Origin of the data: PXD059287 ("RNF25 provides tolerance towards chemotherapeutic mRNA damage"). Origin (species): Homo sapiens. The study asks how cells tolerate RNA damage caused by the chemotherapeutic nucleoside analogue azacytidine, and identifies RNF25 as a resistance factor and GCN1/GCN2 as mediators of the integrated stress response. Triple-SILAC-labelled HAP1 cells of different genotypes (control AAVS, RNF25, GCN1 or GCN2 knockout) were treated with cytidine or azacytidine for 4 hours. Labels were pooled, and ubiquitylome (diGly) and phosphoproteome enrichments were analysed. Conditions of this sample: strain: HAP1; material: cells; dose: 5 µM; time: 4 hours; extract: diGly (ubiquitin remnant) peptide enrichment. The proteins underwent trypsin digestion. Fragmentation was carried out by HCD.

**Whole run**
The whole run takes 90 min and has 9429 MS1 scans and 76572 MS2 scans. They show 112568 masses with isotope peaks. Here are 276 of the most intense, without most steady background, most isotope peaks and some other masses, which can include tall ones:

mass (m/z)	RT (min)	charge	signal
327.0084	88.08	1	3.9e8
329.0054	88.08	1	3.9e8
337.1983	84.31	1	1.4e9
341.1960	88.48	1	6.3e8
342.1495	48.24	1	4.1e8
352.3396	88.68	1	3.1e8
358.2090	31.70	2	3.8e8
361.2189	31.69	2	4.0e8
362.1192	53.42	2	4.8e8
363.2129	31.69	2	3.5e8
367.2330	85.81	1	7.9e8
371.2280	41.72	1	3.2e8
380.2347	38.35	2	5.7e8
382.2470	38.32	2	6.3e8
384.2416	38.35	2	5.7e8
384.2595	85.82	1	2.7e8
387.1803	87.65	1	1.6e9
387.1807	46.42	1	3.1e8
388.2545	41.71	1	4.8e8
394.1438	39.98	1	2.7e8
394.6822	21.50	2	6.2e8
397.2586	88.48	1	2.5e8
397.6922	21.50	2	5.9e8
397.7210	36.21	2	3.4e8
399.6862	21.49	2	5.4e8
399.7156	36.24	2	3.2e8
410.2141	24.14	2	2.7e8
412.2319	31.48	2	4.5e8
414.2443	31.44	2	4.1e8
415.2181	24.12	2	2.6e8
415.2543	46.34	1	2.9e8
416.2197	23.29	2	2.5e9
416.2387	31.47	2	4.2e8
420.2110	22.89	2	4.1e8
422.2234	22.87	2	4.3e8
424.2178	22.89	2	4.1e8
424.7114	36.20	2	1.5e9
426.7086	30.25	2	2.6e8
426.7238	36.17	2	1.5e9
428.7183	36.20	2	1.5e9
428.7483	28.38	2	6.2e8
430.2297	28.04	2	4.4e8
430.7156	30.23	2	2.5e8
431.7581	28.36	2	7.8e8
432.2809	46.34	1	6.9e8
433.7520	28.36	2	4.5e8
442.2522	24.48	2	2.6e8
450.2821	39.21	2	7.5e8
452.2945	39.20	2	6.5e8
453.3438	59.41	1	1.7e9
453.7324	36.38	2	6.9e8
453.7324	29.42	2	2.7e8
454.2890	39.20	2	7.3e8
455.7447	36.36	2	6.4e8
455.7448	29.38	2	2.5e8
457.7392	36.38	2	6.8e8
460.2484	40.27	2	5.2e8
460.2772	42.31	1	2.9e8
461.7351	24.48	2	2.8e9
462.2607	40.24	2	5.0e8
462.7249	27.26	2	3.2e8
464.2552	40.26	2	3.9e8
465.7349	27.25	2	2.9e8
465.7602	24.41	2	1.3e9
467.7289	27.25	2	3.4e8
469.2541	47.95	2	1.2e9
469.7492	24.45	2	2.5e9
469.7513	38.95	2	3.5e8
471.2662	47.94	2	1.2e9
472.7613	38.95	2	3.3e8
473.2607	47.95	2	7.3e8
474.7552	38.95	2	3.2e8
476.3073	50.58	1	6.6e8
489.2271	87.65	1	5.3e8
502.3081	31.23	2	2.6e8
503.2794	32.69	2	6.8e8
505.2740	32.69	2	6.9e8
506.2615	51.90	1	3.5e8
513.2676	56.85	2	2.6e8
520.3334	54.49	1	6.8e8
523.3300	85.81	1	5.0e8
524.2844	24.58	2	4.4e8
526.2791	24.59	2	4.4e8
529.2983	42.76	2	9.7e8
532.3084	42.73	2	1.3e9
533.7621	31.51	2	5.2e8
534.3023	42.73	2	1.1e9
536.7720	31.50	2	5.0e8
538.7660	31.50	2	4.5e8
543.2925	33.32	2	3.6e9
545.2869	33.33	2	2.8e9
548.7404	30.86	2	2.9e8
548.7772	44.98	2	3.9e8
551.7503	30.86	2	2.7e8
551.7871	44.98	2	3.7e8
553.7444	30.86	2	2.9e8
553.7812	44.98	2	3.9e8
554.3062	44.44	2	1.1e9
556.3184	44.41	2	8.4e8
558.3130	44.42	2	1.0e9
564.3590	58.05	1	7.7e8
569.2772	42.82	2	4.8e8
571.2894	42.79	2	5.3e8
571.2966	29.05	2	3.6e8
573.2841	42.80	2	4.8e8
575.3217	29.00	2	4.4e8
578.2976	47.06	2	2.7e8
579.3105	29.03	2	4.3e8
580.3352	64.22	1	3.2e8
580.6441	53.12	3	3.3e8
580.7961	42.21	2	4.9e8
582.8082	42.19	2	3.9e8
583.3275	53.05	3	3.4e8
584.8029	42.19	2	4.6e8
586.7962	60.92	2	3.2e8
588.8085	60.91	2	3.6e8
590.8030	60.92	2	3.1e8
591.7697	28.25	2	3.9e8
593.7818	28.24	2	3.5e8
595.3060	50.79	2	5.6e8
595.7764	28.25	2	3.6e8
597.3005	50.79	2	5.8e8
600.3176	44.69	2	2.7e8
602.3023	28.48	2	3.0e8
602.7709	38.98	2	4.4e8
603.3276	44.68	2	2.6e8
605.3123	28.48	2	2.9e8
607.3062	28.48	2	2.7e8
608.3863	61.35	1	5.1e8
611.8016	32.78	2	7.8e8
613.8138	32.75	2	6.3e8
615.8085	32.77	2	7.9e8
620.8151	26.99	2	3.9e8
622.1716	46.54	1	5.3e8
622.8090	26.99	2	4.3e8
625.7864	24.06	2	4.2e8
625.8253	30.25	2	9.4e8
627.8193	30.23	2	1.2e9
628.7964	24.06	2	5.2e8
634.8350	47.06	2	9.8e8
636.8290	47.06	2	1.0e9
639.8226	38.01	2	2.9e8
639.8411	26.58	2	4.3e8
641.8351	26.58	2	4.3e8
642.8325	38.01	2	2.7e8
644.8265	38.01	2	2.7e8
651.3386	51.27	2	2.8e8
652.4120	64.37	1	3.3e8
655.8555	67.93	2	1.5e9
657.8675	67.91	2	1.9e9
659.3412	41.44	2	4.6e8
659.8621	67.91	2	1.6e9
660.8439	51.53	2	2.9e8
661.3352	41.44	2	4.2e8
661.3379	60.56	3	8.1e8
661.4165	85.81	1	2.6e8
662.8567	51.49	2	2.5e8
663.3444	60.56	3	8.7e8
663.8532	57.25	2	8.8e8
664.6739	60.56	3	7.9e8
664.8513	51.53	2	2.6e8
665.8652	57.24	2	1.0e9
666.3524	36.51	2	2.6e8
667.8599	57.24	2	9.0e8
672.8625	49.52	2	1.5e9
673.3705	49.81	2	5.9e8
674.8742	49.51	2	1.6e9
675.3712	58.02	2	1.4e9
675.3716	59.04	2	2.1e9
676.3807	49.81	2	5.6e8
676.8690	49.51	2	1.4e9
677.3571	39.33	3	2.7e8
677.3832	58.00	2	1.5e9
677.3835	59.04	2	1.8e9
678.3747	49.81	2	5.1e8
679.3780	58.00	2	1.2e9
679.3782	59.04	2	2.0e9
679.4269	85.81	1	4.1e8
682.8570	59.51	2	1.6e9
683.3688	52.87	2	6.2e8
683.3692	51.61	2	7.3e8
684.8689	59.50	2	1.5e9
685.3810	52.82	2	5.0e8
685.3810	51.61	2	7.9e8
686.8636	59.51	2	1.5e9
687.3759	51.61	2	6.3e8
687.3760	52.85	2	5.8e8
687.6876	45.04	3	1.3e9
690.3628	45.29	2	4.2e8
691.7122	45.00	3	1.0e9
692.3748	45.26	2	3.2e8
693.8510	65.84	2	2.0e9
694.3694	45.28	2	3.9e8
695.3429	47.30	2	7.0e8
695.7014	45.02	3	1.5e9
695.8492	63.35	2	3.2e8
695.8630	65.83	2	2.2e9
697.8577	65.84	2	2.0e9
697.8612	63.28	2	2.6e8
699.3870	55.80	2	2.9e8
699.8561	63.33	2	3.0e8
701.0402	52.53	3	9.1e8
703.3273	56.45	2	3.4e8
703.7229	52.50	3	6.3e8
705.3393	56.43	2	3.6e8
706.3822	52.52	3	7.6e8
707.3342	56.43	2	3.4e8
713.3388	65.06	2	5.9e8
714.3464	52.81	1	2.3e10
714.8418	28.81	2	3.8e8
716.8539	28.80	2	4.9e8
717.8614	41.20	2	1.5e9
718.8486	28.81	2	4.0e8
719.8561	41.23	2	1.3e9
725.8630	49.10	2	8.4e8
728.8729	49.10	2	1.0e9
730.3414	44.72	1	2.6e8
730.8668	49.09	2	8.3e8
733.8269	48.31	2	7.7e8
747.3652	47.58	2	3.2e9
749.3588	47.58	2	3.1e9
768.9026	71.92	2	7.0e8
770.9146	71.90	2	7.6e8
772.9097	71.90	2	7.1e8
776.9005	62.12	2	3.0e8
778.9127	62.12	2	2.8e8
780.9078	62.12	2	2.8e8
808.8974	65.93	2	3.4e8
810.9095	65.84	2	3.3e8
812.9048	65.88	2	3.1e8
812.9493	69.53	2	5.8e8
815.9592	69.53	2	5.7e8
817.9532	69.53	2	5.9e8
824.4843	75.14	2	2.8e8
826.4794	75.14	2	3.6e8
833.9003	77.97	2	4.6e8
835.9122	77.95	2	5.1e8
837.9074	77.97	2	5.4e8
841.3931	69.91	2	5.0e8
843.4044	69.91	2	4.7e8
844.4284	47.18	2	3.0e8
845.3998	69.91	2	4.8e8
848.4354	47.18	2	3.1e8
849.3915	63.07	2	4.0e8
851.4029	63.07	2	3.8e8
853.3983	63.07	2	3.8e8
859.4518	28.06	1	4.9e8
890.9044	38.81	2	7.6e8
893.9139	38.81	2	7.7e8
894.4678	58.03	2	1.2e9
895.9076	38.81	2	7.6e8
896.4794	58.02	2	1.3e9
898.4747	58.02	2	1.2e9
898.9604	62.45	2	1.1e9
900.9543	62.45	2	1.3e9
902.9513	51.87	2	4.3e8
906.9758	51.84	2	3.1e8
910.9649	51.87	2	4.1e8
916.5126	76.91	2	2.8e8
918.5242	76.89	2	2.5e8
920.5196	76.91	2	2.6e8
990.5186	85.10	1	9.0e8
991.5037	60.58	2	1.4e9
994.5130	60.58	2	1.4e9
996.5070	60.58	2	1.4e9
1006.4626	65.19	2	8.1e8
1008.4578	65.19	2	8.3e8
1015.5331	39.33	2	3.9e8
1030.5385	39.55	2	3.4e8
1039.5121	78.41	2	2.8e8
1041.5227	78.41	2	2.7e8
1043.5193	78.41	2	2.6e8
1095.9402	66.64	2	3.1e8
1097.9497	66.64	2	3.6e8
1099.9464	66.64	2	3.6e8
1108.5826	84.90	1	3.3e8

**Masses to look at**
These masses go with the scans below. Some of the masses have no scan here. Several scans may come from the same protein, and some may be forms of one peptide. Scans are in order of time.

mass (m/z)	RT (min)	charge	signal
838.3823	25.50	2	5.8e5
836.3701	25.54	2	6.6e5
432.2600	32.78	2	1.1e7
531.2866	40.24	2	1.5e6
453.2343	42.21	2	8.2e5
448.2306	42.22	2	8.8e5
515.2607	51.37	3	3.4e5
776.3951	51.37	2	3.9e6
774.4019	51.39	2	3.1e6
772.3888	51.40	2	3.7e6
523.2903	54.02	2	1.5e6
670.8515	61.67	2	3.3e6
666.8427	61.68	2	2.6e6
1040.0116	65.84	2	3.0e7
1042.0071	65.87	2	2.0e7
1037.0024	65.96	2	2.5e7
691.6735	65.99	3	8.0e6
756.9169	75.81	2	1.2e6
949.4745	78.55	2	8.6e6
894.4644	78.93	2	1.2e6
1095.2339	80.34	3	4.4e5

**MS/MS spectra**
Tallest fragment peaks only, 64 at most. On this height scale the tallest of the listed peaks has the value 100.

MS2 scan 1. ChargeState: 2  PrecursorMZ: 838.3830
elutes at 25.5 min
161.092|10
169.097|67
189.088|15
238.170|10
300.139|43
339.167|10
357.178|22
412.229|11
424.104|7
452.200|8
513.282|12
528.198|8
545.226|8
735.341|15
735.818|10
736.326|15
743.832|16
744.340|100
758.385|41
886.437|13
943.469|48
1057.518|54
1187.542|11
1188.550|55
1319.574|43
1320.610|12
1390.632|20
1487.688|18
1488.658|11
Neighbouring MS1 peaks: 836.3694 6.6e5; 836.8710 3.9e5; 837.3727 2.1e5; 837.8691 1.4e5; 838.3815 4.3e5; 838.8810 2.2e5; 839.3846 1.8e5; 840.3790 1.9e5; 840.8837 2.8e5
Fragment ions:
161.092 → a2
169.097 → internal PA
189.088 → b2
238.170 → y2
300.139 → internal PAM
339.167 → b4-H2O
357.178 → b4
412.229 → y4
513.282 → y5
545.226 → internal PAMMN
735.341 → y15-H2O++
735.818 → y15-NH3++
736.326 → y15-NH3++ M+1
744.340 → y15++
758.385 → y8
886.437 → y9
943.469 → y10
1057.518 → y11
1188.550 → y12
1319.574 → y13
1390.632 → y14
1487.688 → y15
Proposed peptide: STPAMMNGQGSTTSSSK(+4.03) [high, 99%]

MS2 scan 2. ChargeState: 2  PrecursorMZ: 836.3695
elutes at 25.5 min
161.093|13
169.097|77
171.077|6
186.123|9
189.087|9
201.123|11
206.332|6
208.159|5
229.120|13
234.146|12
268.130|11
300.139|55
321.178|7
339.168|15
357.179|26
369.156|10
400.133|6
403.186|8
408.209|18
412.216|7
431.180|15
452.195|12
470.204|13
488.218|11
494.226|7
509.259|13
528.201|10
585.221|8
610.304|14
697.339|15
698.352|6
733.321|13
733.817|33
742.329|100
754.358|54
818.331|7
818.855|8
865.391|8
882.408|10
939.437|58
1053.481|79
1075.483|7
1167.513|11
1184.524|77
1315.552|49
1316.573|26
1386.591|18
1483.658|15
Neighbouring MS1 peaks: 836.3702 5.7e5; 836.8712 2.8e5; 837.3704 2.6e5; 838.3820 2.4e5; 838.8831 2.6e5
Against scan 1, this peptide measures about 4.03 Da lighter. Recurring here: scan 1's b2 and b4. Shifted by that mass: scan 1's y2 to 234.146, y4 to 408.209, y5 to 509.259, y8 to 754.358, y9 to 882.408.
Fragment ions:
161.093 → a2
169.097 → internal PA
171.077 → b2-H2O
189.087 → b2
234.146 → y2
268.130 → b3-H2O
300.139 → internal PAM
321.178 → y3
339.168 → b4-H2O
357.179 → b4
408.209 → y4
431.180 → internal PAMM
470.204 → b5-H2O
488.218 → b5
509.259 → y5
610.304 → y6
697.339 → y7
733.321 → y15-H2O++
733.817 → y15-NH3++
742.329 → y15++
754.358 → y8
865.391 → y9-NH3
882.408 → y9
939.437 → y10
1053.481 → y11
1184.524 → y12
1315.552 → y13
1386.591 → y14
1483.658 → y15
Proposed peptide: STPAMMNGQGSTTSSSK [high, 99%]

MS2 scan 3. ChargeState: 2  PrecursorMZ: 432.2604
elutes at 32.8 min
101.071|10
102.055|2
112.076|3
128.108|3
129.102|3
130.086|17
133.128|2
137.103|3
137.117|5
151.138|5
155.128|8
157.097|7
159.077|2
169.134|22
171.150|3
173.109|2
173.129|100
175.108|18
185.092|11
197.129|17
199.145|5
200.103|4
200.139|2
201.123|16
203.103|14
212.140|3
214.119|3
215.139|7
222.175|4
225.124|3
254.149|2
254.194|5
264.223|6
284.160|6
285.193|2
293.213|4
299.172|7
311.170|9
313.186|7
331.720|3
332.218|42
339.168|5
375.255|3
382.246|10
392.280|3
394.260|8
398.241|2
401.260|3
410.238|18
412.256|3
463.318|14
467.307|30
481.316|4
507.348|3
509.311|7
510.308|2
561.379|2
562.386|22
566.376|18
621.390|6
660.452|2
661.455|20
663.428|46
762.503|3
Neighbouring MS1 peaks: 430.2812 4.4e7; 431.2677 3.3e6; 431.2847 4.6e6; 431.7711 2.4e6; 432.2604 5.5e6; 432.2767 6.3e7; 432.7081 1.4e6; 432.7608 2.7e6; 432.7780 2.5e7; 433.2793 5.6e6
Fragment ions:
102.055 → a1
133.128 → y1-H2O
151.138 → y1
215.139 → a2
222.175 → y2
225.124 → b2-H2O
293.213 → y3
339.168 → b3-H2O
394.260 → y4
507.348 → y5
621.390 → y6
Proposed peptide: ELNITAAK(+4.03) [fairly high, 90%]

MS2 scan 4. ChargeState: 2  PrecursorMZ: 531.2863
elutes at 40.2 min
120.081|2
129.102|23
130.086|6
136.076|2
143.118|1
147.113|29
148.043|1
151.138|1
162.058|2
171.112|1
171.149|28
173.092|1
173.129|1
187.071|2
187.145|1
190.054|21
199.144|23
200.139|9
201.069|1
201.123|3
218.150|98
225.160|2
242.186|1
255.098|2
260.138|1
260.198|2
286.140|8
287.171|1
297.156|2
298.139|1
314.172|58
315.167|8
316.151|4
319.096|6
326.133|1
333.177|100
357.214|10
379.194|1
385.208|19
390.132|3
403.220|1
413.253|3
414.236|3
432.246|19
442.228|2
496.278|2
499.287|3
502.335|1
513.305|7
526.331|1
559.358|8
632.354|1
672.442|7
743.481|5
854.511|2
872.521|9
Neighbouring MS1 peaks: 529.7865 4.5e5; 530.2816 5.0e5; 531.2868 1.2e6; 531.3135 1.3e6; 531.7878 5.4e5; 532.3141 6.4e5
Fragment ions:
129.102 → y1-H2O
130.086 → y1-NH3
147.113 → y1
162.058 → a1
190.054 → b1
242.186 → y2-H2O
255.098 → b2-CH4SO
260.198 → y2
319.096 → b2
326.133 → b3-CH4SO
390.132 → b3
499.287 → precursor-CH4SO++
502.335 → y3
559.358 → y4
672.442 → y5
743.481 → y6
854.511 → y7-H2O
872.521 → y7
Proposed peptide: (+42.01)-M(+15.99)EALGK(+114.04)LK [high, 99%]

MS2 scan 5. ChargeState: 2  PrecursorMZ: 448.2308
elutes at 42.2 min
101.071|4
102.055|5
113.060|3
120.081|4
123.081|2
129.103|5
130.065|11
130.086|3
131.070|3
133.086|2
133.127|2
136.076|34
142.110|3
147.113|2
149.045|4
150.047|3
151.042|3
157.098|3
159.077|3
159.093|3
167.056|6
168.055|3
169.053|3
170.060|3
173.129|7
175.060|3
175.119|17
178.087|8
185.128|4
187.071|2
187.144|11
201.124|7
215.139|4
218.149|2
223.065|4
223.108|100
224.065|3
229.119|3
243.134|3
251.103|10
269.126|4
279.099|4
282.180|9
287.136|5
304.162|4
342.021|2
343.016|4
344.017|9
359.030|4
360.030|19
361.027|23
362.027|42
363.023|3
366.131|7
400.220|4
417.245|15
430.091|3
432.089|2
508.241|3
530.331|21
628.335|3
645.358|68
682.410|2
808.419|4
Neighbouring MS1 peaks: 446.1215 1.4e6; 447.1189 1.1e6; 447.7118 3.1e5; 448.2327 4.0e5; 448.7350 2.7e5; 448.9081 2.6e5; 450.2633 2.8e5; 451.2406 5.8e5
Fragment ions:
102.055 → immonium E
136.076 → immonium Y
175.119 → y1
201.124 → internal DI-CO
215.139 → internal LE-CO
223.108 → a2
229.119 → internal DI
243.134 → internal LE
251.103 → b2
279.099 → internal YD
287.136 → y2-NH3
304.162 → y2
366.131 → b3
400.220 → y3-NH3
417.245 → y3
530.331 → y4
628.335 → y5-NH3
645.358 → y5
808.419 → y6
Proposed peptide: SYDILER [high, 99%]

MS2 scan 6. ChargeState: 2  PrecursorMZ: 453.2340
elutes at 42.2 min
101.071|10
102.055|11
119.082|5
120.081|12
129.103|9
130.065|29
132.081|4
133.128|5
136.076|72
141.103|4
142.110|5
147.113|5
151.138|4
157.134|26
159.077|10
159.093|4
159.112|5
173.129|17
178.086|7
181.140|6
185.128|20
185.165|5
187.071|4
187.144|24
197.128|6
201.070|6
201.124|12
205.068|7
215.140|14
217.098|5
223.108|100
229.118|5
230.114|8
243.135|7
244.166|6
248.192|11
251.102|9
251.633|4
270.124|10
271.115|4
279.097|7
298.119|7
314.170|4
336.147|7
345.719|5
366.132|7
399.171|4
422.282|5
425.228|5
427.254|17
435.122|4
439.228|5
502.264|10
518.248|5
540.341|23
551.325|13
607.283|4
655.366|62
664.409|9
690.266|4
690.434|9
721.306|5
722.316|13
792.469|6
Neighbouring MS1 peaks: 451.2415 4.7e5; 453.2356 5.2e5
Relative to scan 5, this peptide measures about 10.01 Da heavier. The peaks in common include that scan's b2 and b3. Shifted by that mass: that scan's y1 to 185.128, y2 to 314.170, y3 to 427.254, y4 to 540.341, y5 to 655.366.
Fragment ions:
102.055 → immonium E
136.076 → immonium Y
185.128 → y1
201.124 → internal DI-CO
215.140 → internal LE-CO
223.108 → a2
229.118 → internal DI
243.135 → internal LE
251.102 → b2
279.097 → internal YD
314.170 → y2
366.132 → b3
427.254 → y3
540.341 → y4
655.366 → y5
Proposed peptide: SYDILER(+10.01) [high, 98%]

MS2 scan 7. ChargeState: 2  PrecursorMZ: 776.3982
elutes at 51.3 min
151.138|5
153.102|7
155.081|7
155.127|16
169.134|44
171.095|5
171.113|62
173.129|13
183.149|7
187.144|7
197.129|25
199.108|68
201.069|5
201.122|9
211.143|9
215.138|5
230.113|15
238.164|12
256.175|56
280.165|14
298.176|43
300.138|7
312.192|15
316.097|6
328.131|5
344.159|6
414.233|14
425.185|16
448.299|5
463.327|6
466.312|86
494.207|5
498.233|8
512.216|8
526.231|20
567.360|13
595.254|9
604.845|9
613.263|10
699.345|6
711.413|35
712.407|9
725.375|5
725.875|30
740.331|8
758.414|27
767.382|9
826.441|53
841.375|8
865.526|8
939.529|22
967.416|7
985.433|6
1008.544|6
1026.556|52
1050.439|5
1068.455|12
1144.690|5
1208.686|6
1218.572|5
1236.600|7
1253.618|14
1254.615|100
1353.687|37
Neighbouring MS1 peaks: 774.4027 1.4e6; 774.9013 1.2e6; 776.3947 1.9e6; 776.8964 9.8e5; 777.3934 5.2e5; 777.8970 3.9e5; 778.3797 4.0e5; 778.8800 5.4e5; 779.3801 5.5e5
Fragment ions:
155.127 → y1
169.134 → internal PV-CO
171.113 → a2
173.129 → internal SI-CO
183.149 → internal PI-CO
187.144 → internal IT-CO
197.129 → internal PV
199.108 → b2
201.122 → internal SI
211.143 → internal PI
215.138 → internal IT
238.164 → y2-H2O
256.175 → y2
280.165 → b3-H2O
298.176 → b3
300.138 → internal VC[+125.0477]-CO
312.192 → internal TPI
316.097 → internal C[+125.0477]S
328.131 → internal VC[+125.0477]
425.185 → internal PVC[+125.0477]
448.299 → y4-H2O
466.312 → y4
512.216 → internal PVC[+125.0477]S
526.231 → b4
567.360 → y5
595.254 → b5-H2O
613.263 → b5
711.413 → y7
725.875 → y13++
740.331 → internal PVC[+125.0477]SID
826.441 → y8
841.375 → b7
939.529 → y9
967.416 → b9-H2O
985.433 → b9
1008.544 → y10-H2O
1026.556 → y10
1236.600 → y11-H2O
1254.615 → y11
1353.687 → y12
Proposed peptide: TPVC[+125.0477]SIDGSTPITK[+8.0142] [fairly high, 90%]

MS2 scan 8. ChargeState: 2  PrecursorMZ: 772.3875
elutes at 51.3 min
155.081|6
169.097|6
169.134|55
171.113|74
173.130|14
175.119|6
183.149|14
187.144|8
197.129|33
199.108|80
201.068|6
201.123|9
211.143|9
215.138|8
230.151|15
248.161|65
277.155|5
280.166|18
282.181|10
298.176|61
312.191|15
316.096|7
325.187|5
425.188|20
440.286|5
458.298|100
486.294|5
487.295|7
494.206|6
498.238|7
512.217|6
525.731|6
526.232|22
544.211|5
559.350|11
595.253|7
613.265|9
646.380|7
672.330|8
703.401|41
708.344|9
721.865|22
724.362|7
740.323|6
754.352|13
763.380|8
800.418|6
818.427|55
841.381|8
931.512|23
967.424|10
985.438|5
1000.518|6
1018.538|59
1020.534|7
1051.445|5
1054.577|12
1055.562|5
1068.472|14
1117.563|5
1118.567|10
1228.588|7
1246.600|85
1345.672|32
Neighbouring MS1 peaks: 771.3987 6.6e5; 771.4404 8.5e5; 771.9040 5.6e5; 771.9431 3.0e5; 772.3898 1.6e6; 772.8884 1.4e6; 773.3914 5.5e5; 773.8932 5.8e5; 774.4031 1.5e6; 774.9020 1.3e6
Relative to scan 7, this peptide measures about 8.02 Da lighter. The peaks in common include scan 7's b2, b3, b4, b5, b7 and b9. Moved by the same mass: that scan's y2 to 248.161, y4 to 458.298, y5 to 559.350, y7 to 703.401, y8 to 818.427.
Fragment ions:
169.134 → internal PV-CO
171.113 → a2
173.130 → internal SI-CO
183.149 → internal PI-CO
187.144 → internal IT-CO
197.129 → internal PV
199.108 → b2
201.123 → internal SI
211.143 → internal PI
215.138 → internal IT
230.151 → y2-H2O
248.161 → y2
280.166 → b3-H2O
298.176 → b3
312.191 → internal TPI
316.096 → internal C[+125.0477]S
425.188 → internal PVC[+125.0477]
440.286 → y4-H2O
458.298 → y4
498.238 → a4
512.217 → internal PVC[+125.0477]S
526.232 → b4
544.211 → internal C[+125.0477]SID
559.350 → y5
595.253 → b5-H2O
613.265 → b5
646.380 → y6
703.401 → y7
708.344 → b6-H2O
721.865 → y13++
763.380 → precursor-H2O++
800.418 → y8-H2O
818.427 → y8
841.381 → b7
931.512 → y9
967.424 → b9-H2O
985.438 → b9
1018.538 → y10
1068.472 → b10-H2O
1228.588 → y11-H2O
1246.600 → y11
1345.672 → y12
Proposed peptide: TPVC[+125.0477]SIDGSTPITK [fairly high, 90%]

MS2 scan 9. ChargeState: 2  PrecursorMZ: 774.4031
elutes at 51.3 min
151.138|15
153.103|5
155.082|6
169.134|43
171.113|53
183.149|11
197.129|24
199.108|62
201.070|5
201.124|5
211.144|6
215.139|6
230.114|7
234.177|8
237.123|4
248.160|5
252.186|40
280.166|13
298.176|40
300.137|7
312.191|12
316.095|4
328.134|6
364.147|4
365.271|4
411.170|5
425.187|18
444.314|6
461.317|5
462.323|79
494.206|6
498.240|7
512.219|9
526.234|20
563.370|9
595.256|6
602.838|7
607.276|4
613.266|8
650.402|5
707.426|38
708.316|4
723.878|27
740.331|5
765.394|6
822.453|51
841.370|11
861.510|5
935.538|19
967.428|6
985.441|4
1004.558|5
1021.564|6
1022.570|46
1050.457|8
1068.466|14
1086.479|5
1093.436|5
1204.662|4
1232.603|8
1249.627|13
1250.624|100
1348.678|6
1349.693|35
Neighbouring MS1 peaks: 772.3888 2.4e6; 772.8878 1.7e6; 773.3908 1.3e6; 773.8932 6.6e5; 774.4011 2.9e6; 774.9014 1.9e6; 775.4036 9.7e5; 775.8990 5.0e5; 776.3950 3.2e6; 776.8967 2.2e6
Relative to scan 8, the neutral mass is about 4.03 Da heavier. The peaks in common include that scan's b2, b3, b4, b5 and b7. Shifted by that mass: scan 8's y2 to 252.186, y4 to 462.323, y5 to 563.370, y6 to 650.402, y7 to 707.426.
Fragment ions:
151.138 → y1
169.134 → internal PV-CO
171.113 → a2
183.149 → internal PI-CO
197.129 → internal PV
199.108 → b2
201.124 → internal SI
211.144 → internal PI
215.139 → internal IT
234.177 → y2-H2O
252.186 → y2
280.166 → b3-H2O
298.176 → b3
300.137 → internal VC[+125.0477]-CO
312.191 → internal TPI
316.095 → internal C[+125.0477]S
328.134 → internal VC[+125.0477]
365.271 → y3
425.187 → internal PVC[+125.0477]
444.314 → y4-H2O
462.323 → y4
498.240 → a4
512.219 → internal PVC[+125.0477]S
526.234 → b4
563.370 → y5
595.256 → b5-H2O
613.266 → b5
650.402 → y6
707.426 → y7
723.878 → y13++
740.331 → internal PVC[+125.0477]SID
765.394 → precursor-H2O++
822.453 → y8
841.370 → b7
935.538 → y9
967.428 → b9-H2O
1004.558 → y10-H2O
1022.570 → y10
1068.466 → b10-H2O
1086.479 → b10
1250.624 → y11
1349.693 → y12
Proposed peptide: TPVC[+125.0477]SIDGSTPITK[+4.0251] [fairly high, 90%]

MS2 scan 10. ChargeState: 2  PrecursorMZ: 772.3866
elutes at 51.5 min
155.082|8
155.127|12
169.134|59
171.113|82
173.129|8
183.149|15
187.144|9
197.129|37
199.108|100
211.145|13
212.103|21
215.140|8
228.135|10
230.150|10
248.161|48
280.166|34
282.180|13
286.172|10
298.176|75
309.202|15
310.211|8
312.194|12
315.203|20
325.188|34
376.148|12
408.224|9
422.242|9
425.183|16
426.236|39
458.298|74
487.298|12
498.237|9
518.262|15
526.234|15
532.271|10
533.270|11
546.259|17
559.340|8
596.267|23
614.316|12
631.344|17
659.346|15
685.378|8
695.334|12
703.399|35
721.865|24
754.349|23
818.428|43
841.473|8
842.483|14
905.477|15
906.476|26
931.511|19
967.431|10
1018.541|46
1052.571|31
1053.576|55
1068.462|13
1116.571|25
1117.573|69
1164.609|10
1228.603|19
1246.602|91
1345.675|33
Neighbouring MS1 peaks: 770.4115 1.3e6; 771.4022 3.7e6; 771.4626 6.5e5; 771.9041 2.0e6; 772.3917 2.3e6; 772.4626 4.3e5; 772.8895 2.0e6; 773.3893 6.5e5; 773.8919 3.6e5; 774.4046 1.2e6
The same precursor as scan 8 and at about the same time. Recurring here: that scan's y5, y7, y8, y9, y10, y11, y12 and y13++.
Fragment ions:
169.134 → internal PV-CO
171.113 → a2
183.149 → internal PI-CO
187.144 → internal IT-CO
197.129 → internal PV
199.108 → b2
211.145 → internal PI
215.140 → internal IT
230.150 → y2-H2O
248.161 → y2
280.166 → b3-H2O
298.176 → b3
312.194 → internal TPI
425.183 → internal PVC[+125.0477]
458.298 → y4
498.237 → a4
526.234 → b4
559.340 → y5
703.399 → y7
721.865 → y13++
818.428 → y8
931.511 → y9
1018.541 → y10
1068.462 → b10-H2O
1246.602 → y11
1345.675 → y12
Proposed peptide: TPVC[+125.0477]SIDGSTPITK [fairly high, 90%]

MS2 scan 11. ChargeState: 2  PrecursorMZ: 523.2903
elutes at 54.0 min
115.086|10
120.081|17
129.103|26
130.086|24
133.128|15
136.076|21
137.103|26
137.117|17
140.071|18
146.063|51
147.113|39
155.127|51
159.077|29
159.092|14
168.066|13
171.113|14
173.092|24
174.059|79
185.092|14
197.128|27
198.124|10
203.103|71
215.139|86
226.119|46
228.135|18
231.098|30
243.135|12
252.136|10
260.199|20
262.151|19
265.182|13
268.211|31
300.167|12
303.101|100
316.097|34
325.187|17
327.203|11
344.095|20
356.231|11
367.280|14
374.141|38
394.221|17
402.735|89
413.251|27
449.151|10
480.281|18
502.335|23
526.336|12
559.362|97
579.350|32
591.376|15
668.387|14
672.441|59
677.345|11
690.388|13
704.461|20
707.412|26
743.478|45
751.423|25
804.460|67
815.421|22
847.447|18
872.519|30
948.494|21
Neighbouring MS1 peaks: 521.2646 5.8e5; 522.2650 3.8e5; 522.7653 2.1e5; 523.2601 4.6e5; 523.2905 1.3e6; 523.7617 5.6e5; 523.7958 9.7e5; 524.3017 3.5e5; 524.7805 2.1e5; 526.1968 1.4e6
Relative to scan 4, the neutral mass is about 15.99 Da lighter. Shared peaks include scan 4's y1, y2, y3, y4, y5, y6 and y7. Moved by the same mass: scan 4's b1 to 174.059, b2 to 303.101, b3 to 374.141.
Fragment ions:
129.103 → y1-H2O
130.086 → y1-NH3
146.063 → a1
147.113 → y1
174.059 → b1
260.199 → y2
303.101 → b2
374.141 → b3
413.251 → internal LGK(+114.04)
502.335 → y3
526.336 → internal LGK(+114.04)L
559.362 → y4
672.441 → y5
743.478 → y6
872.519 → y7
Proposed peptide: (+42.01)-MEALGK(+114.04)LK [high, 99%]

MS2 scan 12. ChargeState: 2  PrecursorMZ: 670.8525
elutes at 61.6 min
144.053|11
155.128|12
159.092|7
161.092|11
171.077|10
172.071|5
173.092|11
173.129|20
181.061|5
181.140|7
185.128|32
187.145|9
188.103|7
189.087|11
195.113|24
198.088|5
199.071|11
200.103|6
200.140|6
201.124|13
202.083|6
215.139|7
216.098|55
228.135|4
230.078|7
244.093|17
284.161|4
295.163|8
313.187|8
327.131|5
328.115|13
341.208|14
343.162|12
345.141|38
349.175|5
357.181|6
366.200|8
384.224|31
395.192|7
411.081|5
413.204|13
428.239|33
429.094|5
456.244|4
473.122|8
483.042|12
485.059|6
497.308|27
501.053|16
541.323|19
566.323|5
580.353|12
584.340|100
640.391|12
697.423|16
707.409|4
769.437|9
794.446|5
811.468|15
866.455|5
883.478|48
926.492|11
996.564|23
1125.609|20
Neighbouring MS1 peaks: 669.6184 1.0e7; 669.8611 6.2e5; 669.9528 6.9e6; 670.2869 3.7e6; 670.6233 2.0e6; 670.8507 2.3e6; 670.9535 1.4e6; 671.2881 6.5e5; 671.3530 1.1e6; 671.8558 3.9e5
Fragment ions:
155.128 → y1
159.092 → immonium W
188.103 → a2
198.088 → b2-H2O
199.071 → b2-NH3
216.098 → b2
327.131 → b3-H2O
328.115 → b3-NH3
341.208 → y2
343.162 → internal NEV
345.141 → b3
428.239 → y3
456.244 → internal INEV
541.323 → y4
640.391 → y5
769.437 → y6
866.455 → y7-NH3
883.478 → y7
996.564 → y8
1125.609 → y9
Proposed peptide: TNEINEVLSWK(+8.01) [high, 99%]

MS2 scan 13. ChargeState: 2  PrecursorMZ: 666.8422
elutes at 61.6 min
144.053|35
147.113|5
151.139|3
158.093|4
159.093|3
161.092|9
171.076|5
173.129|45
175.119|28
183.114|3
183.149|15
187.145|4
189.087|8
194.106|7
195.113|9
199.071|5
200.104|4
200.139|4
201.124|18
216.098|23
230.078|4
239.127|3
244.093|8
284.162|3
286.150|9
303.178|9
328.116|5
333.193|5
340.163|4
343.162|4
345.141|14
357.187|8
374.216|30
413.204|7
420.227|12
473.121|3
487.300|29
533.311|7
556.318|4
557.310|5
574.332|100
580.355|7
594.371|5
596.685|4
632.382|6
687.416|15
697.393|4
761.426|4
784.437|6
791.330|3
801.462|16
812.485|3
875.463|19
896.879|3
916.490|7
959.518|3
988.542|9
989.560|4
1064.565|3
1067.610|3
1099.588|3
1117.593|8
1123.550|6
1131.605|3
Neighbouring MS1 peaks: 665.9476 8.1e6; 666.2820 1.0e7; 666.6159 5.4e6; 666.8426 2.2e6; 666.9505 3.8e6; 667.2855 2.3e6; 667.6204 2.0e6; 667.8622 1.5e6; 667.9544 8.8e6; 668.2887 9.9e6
Relative to scan 12, this peptide measures about 8.02 Da lighter. The peaks in common include that scan's b2 and b3. Shifted by that mass: scan 12's y1 to 147.113, y2 to 333.193, y3 to 420.227, y4 to 533.311, y5 to 632.382.
Fragment ions:
147.113 → y1
159.093 → immonium W
199.071 → b2-NH3
216.098 → b2
328.116 → b3-NH3
333.193 → y2
345.141 → b3
420.227 → y3
533.311 → y4
632.382 → y5
761.426 → y6
875.463 → y7
988.542 → y8
1099.588 → y9-H2O
1117.593 → y9
Proposed peptide: TNEINEVLSWK [high, 99%]

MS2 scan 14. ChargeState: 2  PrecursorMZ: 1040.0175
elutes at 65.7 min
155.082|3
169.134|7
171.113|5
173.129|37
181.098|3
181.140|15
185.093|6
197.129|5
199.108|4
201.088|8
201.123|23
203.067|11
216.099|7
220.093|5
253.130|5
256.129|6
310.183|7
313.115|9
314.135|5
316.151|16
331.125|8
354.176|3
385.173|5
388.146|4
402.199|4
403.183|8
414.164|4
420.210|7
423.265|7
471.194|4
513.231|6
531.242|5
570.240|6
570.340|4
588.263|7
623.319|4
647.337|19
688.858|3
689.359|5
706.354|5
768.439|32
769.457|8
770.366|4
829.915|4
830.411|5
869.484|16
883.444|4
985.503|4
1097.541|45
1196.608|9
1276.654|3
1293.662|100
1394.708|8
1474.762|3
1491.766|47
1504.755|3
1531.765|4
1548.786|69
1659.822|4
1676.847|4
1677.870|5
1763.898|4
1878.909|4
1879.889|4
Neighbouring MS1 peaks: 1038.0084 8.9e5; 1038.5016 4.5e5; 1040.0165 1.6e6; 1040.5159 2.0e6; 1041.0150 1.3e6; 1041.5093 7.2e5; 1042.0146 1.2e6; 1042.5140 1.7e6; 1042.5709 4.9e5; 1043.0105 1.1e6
Fragment ions:
155.082 → internal GP
169.134 → internal PV-CO
171.113 → internal PT-CO
173.129 → a2
181.098 → internal PT-H2O
181.140 → y1
197.129 → internal PV
199.108 → internal PT
201.123 → b2
203.067 → internal DS
216.099 → internal SQ
256.129 → internal GPT
310.183 → y2
313.115 → internal DSQ-H2O
316.151 → b3
331.125 → internal DSQ
385.173 → b4-H2O
388.146 → internal DSQG
403.183 → b4
423.265 → y3
513.231 → b5-H2O
531.242 → b5
570.340 → y4
588.263 → b6
647.337 → y10++
688.858 → y11-H2O++
689.359 → y11-H2O++ M+1
768.439 → y6
829.915 → y14-H2O++
830.411 → y14-NH3++
869.484 → y7
1097.541 → y8
1196.608 → y9
1293.662 → y10
1394.708 → y11
1491.766 → y12
1531.765 → y13-NH3
1548.786 → y13
1659.822 → y14-NH3
1676.847 → y14
1878.909 → y16
Proposed peptide: TVDSQGPTPVC[+125.0477]TPTFLER[+6.0201] [fairly high, 90%]

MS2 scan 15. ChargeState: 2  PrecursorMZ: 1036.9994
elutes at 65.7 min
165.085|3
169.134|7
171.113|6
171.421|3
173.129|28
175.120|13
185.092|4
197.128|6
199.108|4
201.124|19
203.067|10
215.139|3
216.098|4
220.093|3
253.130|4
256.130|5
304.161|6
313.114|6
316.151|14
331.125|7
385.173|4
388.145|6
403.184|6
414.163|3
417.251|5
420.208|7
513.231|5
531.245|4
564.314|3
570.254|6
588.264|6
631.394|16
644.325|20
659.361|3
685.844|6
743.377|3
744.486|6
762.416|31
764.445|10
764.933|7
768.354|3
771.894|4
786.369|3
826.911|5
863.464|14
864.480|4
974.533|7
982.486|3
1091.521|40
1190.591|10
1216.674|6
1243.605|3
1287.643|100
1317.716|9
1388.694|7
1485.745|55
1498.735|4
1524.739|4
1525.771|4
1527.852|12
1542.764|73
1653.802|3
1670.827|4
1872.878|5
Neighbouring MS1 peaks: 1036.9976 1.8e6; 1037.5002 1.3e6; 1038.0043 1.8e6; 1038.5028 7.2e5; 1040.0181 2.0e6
Relative to scan 14, this peptide measures about 6.04 Da lighter. The peaks in common include scan 14's b2, b3, b4, b5 and b6. Moved by the same mass: that scan's y4 to 564.314, y6 to 762.416, y7 to 863.464, y8 to 1091.521, y9 to 1190.591.
Fragment ions:
169.134 → internal PV-CO
171.113 → internal PT-CO
173.129 → a2
175.120 → y1
197.128 → internal PV
199.108 → internal PT
201.124 → b2
203.067 → internal DS
216.098 → internal SQ
256.130 → internal GPT
304.161 → y2
313.114 → internal DSQ-H2O
316.151 → b3
331.125 → internal DSQ
385.173 → b4-H2O
388.145 → internal DSQG
403.184 → b4
417.251 → y3
513.231 → b5-H2O
531.245 → b5
564.314 → y4
570.254 → b6-H2O
588.264 → b6
644.325 → y10++
685.844 → y11-H2O++
743.377 → y12++
762.416 → y6
768.354 → b8-H2O
771.894 → y13++
786.369 → b8
826.911 → y14-H2O++
863.464 → y7
982.486 → b10
1091.521 → y8
1190.591 → y9
1287.643 → y10
1388.694 → y11
1485.745 → y12
1542.764 → y13
1653.802 → y14-NH3
1670.827 → y14
1872.878 → y16
Proposed peptide: TVDSQGPTPVC[+125.0477]TPTFLER [fairly high, 90%]

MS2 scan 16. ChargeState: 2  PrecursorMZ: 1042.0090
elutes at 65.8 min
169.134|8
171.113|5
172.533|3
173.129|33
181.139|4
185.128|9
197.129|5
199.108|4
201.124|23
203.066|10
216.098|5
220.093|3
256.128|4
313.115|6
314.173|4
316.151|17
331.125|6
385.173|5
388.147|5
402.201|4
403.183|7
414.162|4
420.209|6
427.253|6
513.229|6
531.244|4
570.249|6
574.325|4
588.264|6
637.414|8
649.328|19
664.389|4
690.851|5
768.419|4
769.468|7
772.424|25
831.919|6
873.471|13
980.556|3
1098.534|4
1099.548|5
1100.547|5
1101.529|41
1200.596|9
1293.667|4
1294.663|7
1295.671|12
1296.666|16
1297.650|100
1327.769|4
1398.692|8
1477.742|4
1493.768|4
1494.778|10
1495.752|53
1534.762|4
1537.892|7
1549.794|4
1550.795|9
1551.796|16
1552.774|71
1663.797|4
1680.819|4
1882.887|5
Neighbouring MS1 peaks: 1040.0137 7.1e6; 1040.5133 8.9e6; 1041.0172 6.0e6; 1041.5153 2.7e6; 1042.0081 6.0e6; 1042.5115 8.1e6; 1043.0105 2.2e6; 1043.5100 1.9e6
Against scan 15, this peptide measures about 10.02 Da heavier. Shared peaks include scan 15's b2, b3, b4, b5 and b6. Shifted by that mass: scan 15's y2 to 314.173, y4 to 574.325, y6 to 772.424, y7 to 873.471, y8 to 1101.529.
Fragment ions:
169.134 → internal PV-CO
171.113 → internal PT-CO
173.129 → a2
185.128 → y1
197.129 → internal PV
199.108 → internal PT
201.124 → b2
203.066 → internal DS
216.098 → internal SQ
256.128 → internal GPT
313.115 → internal DSQ-H2O
314.173 → y2
316.151 → b3
331.125 → internal DSQ
385.173 → b4-H2O
388.147 → internal DSQG
403.183 → b4
427.253 → y3
513.229 → b5-H2O
531.244 → b5
570.249 → b6-H2O
574.325 → y4
588.264 → b6
649.328 → y10++
690.851 → y11-H2O++
772.424 → y6
831.919 → y14-H2O++
873.471 → y7
1101.529 → y8
1200.596 → y9
1297.650 → y10
1398.692 → y11
1477.742 → y12-H2O
1495.752 → y12
1534.762 → y13-H2O
1552.774 → y13
1663.797 → y14-NH3
1680.819 → y14
1882.887 → y16
Proposed peptide: TVDSQGPTPVC[+125.0477]TPTFLER[+10.0083] [fairly high, 90%]

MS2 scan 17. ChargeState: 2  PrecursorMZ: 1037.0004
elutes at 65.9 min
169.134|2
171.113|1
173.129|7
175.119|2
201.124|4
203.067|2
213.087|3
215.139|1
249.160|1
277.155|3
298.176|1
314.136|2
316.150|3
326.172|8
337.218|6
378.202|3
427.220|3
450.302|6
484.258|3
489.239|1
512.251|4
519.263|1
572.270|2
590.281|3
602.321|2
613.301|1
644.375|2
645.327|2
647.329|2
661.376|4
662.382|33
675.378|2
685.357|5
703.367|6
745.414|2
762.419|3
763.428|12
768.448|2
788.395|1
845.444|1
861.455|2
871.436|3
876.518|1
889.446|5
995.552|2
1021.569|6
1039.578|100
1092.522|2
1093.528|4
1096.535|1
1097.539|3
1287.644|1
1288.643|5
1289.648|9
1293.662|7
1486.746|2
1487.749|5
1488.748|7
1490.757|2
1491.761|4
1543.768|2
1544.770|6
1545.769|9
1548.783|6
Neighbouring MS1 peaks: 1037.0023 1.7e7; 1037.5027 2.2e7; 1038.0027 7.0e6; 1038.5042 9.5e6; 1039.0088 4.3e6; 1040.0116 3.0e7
Same precursor as scan 15 and at about the same time. Shared peaks include scan 15's b2, b3, y1, y6 and y10.
Fragment ions:
173.129 → a2
175.119 → y1
201.124 → b2
316.150 → b3
762.419 → y6
1287.644 → y10
Proposed peptide: TVDSQGPTPVC[+125.0477]TPTFLER [fairly high, 90%]

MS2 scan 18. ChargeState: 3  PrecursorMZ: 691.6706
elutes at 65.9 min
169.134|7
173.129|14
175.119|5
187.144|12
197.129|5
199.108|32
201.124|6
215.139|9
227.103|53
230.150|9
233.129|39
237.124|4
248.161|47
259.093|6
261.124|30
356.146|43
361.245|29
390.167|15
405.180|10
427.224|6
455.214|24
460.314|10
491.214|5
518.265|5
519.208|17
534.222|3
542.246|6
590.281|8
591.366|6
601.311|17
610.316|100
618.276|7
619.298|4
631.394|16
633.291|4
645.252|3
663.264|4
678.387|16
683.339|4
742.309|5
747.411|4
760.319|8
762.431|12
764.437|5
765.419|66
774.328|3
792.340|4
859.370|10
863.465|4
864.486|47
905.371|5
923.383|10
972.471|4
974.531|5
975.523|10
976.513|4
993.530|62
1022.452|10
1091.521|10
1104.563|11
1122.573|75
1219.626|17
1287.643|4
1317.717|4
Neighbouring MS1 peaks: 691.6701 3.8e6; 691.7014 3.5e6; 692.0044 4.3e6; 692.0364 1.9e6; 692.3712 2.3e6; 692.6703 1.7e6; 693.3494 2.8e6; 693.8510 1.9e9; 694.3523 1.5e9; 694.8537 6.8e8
The same neutral mass as scan 17, in a different charge state and at about the same time. The peaks in common include that scan's b2, y1 and y10.
Fragment ions:
173.129 → a2
175.119 → y1
201.124 → b2
863.465 → y7
1091.521 → y8
1287.643 → y10
Proposed peptide: TVDSQGPTPVC[+125.0477]TPTFLER [fairly high, 90%]

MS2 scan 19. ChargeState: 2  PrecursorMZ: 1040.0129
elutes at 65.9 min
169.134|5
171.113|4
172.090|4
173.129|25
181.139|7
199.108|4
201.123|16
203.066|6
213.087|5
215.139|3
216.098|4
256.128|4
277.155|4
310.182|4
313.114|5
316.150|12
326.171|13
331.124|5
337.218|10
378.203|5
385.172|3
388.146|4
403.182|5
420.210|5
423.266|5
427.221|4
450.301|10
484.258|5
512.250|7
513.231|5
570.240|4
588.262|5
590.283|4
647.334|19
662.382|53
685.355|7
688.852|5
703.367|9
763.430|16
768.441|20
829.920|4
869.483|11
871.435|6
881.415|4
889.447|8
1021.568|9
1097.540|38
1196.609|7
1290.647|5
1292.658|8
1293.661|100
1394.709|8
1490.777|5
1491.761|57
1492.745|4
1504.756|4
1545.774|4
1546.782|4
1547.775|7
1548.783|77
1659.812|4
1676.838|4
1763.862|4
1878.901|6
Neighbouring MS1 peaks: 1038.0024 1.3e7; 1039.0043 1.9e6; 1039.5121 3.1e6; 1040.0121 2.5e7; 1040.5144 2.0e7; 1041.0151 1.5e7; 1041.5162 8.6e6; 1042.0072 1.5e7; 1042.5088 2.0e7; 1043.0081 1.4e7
The same precursor as scan 14 and at about the same time. Recurring here: that scan's y9, y10, y10++, y11, y12, y13, y14 and y16.
Fragment ions:
171.113 → internal PT-CO
173.129 → a2
181.139 → y1
199.108 → internal PT
201.123 → b2
203.066 → internal DS
216.098 → internal SQ
256.128 → internal GPT
310.182 → y2
313.114 → internal DSQ-H2O
316.150 → b3
331.124 → internal DSQ
385.172 → b4-H2O
388.146 → internal DSQG
403.182 → b4
423.266 → y3
513.231 → b5-H2O
588.262 → b6
647.334 → y10++
688.852 → y11-H2O++
768.441 → y6
829.920 → y14-H2O++
869.483 → y7
1097.540 → y8
1196.609 → y9
1293.661 → y10
1394.709 → y11
1491.761 → y12
1548.783 → y13
1659.812 → y14-NH3
1676.838 → y14
1763.862 → y15
1878.901 → y16
Proposed peptide: TVDSQGPTPVC[+125.0477]TPTFLER[+6.0201] [fairly high, 90%]

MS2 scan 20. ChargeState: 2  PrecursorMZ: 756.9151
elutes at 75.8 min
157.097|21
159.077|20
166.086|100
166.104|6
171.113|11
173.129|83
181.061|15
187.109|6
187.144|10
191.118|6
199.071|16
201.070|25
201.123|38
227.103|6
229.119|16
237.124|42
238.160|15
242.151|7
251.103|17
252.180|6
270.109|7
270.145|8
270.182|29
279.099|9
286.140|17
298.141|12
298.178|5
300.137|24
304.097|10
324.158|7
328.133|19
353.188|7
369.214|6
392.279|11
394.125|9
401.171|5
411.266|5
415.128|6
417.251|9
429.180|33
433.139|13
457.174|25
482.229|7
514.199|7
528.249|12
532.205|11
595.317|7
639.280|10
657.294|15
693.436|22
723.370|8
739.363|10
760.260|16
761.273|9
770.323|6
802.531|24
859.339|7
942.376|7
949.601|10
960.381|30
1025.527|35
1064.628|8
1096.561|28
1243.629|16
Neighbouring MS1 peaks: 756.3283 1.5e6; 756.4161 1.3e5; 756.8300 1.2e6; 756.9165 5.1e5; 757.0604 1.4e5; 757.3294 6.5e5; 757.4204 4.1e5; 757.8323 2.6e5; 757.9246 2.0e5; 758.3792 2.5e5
Fragment ions:
171.113 → b2
286.140 → b3
392.279 → y3
802.531 → y7
949.601 → y8
1064.628 → y9
Proposed peptide: GIDYDFPSLILQK(+4.03) [medium, 75%]

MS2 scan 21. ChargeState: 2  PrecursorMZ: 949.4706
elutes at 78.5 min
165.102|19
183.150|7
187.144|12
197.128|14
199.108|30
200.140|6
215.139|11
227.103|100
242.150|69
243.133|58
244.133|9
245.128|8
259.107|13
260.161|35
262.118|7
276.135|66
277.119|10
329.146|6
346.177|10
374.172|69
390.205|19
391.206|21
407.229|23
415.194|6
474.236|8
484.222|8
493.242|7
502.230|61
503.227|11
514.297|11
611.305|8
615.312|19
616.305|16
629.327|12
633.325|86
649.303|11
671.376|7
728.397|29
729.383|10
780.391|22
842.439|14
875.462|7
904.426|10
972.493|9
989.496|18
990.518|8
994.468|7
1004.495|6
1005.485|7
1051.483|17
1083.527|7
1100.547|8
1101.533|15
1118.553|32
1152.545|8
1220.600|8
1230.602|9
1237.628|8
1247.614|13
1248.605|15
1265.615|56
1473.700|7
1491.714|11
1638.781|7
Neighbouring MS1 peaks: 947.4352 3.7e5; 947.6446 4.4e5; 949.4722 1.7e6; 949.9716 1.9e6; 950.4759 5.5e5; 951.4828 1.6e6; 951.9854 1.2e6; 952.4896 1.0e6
Fragment ions:
187.144 → a2
197.128 → b2-H2O
199.108 → internal PE-CO
215.139 → b2
227.103 → internal PE
242.150 → y2-H2O
243.133 → y2-NH3
245.128 → internal FP
259.107 → internal FE-H2O
260.161 → y2
262.118 → internal NF
276.135 → internal FQ
277.119 → internal FE
329.146 → internal DVN
374.172 → internal EFP
390.205 → y3-NH3
407.229 → y3
415.194 → internal GK(+114.04)D
502.230 → internal PEFQ
514.297 → b4
615.312 → y5-H2O
629.327 → b5
633.325 → y5
728.397 → b6
780.391 → y6
842.439 → b7
1100.547 → b9-H2O
1101.533 → b9-NH3
1118.553 → b9
1152.545 → y9-H2O
1237.628 → a10
1247.614 → b10-H2O
1265.615 → b10
1473.700 → b12-H2O
1491.714 → b12
1638.781 → b13
Proposed peptide: LTGK(+114.04)DVNFEFPEFQL [high, 99%]

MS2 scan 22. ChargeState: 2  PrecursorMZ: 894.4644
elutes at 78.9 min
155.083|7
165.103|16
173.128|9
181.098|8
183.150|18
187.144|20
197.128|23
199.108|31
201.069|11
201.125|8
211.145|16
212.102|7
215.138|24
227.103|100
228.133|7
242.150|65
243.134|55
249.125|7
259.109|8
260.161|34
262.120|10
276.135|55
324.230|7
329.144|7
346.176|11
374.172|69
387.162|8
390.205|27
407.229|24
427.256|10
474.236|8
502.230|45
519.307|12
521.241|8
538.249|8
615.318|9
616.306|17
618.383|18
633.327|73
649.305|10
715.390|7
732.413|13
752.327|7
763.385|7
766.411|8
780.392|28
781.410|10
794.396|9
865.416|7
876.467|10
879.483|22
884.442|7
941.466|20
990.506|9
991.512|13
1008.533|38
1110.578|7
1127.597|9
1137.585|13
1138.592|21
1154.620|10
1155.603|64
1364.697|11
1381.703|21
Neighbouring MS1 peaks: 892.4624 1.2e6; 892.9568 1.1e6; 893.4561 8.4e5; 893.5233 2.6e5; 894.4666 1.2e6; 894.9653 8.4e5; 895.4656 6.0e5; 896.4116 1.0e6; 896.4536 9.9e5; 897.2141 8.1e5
Compared with scan 21, the neutral mass is about 110.01 Da lighter. Shared peaks include scan 21's b2, y2, y3, y5 and y6. Moved by the same mass: scan 21's b5 to 519.307, b6 to 618.383, b7 to 732.413, b9 to 1008.533, b10 to 1155.603.
Fragment ions:
187.144 → a2
197.128 → b2-H2O
199.108 → internal PE-CO
215.138 → b2
227.103 → internal PE
242.150 → y2-H2O
243.134 → y2-NH3
260.161 → y2
262.120 → internal NF
276.135 → internal FQ
329.144 → internal DVN
374.172 → internal EFP
390.205 → y3-NH3
407.229 → y3
502.230 → internal PEFQ
519.307 → b5
521.241 → internal FEFP
615.318 → y5-H2O
616.306 → y5-NH3
618.383 → b6
633.327 → y5
715.390 → b7-NH3
732.413 → b7
780.392 → y6
879.483 → b8
990.506 → b9-H2O
991.512 → b9-NH3
1008.533 → b9
1127.597 → a10
1137.585 → b10-H2O
1138.592 → b10-NH3
1155.603 → b10
1381.703 → b12
Proposed peptide: LTGK(+4.03)DVNFEFPEFQL [high, 99%]

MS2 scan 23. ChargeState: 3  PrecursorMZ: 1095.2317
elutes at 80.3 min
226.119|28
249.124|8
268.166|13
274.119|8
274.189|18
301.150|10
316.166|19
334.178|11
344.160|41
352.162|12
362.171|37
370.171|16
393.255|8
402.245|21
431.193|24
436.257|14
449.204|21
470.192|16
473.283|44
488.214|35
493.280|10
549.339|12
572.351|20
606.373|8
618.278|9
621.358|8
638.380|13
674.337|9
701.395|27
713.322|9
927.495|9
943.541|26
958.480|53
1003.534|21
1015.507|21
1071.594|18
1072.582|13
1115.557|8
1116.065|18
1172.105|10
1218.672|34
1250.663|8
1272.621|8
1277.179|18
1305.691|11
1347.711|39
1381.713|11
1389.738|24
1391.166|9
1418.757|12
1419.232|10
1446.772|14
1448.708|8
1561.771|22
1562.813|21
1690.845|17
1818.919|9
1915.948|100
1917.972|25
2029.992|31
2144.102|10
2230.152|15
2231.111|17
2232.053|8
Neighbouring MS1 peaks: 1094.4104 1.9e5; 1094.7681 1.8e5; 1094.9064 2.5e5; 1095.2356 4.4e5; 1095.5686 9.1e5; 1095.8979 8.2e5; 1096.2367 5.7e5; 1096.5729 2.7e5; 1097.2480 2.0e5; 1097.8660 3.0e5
Fragment ions:
226.119 → internal PQ
249.124 → internal TF
268.166 → internal GPI
274.189 → y2
334.178 → a3
344.160 → b3-H2O
362.171 → b3
402.245 → y3
431.193 → b4-H2O
436.257 → internal PAGPI
449.204 → b4
470.192 → internal PQED
473.283 → y4
488.214 → b5-H2O
549.339 → internal PAGPIL
572.351 → y5
701.395 → y6
713.322 → b8-H2O
943.541 → y7
958.480 → y15++
1015.507 → y16++
1071.594 → y8
1115.557 → y18++
1116.065 → y18++ M+1
1172.105 → y19++
1218.672 → y9
1277.179 → y21++
1305.691 → y22++
1347.711 → y10
1389.738 → y24++
1446.772 → y11
1561.771 → y12
1690.845 → y13
1818.919 → y14
1915.948 → y15
2029.992 → y16
2230.152 → y18
Proposed peptide: (+42.01)-ATFSGPAGPILSLNPQEDVEFQK(+114.04)EVAQVR [high, 99%]

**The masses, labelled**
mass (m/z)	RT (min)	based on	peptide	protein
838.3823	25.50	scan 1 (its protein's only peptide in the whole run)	STPAMMNGQGSTTSSSK(+4.03)	AEBP2 (rests on one peptide)
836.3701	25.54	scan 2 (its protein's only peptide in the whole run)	STPAMMNGQGSTTSSSK	AEBP2 (rests on one peptide)
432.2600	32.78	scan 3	ELNITAAK(+4.03)	RPS7
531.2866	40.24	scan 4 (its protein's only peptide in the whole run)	(+42.01)-M(+15.99)EALGK(+114.04)LK	ERGIC3 (rests on one peptide)
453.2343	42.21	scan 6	SYDILER(+10.01)	RTN3
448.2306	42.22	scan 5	SYDILER	RTN3
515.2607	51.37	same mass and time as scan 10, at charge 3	TPVC[+125.0477]SIDGSTPITK	RTN3
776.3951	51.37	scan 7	TPVC[+125.0477]SIDGSTPITK[+8.0142]	RTN3
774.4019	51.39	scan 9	TPVC[+125.0477]SIDGSTPITK[+4.0251]	RTN3
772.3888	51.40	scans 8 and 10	TPVC[+125.0477]SIDGSTPITK	RTN3
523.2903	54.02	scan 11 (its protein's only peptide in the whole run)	(+42.01)-MEALGK(+114.04)LK	ERGIC3 (rests on one peptide)
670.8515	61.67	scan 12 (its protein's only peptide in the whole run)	TNEINEVLSWK(+8.01)	MSL3 (or a close relative) (rests on one peptide)
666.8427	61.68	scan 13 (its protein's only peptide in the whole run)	TNEINEVLSWK	MSL3 (or a close relative) (rests on one peptide)
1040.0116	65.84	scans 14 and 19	TVDSQGPTPVC[+125.0477]TPTFLER[+6.0201]	NIFK
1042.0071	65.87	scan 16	TVDSQGPTPVC[+125.0477]TPTFLER[+10.0083]	NIFK
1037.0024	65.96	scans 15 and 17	TVDSQGPTPVC[+125.0477]TPTFLER	NIFK
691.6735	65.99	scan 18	TVDSQGPTPVC[+125.0477]TPTFLER	NIFK
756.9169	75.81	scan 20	GIDYDFPSLILQK(+4.03) (uncertain)	NIFK, if the peptide is right
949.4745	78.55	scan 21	LTGK(+114.04)DVNFEFPEFQL	RPS7
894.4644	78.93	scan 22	LTGK(+4.03)DVNFEFPEFQL	RPS7
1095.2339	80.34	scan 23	(+42.01)-ATFSGPAGPILSLNPQEDVEFQK(+114.04)EVAQVR	NIFK

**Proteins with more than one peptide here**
- Scans 3, 21 and 22: 2 peptides of Small ribosomal subunit protein eS7 (RPS7, P62081). These scans cover residues 42-49 and 180-194 of its 194 residues.
- Scans 5, 6, 7, 8, 9 and 10: 2 peptides of Reticulon-3 (RTN3, O95197). These scans cover residues 387-400 and 789-795 of its 1032 residues.
- Scans 14, 15, 16, 17, 18, 19 and 23: 2 peptides of MKI67 FHA domain-interacting nucleolar phosphoprotein (NIFK, Q9BYG3). These scans cover residues 2-30 and 227-244 of its 293 residues. Scan 20 may belong here too.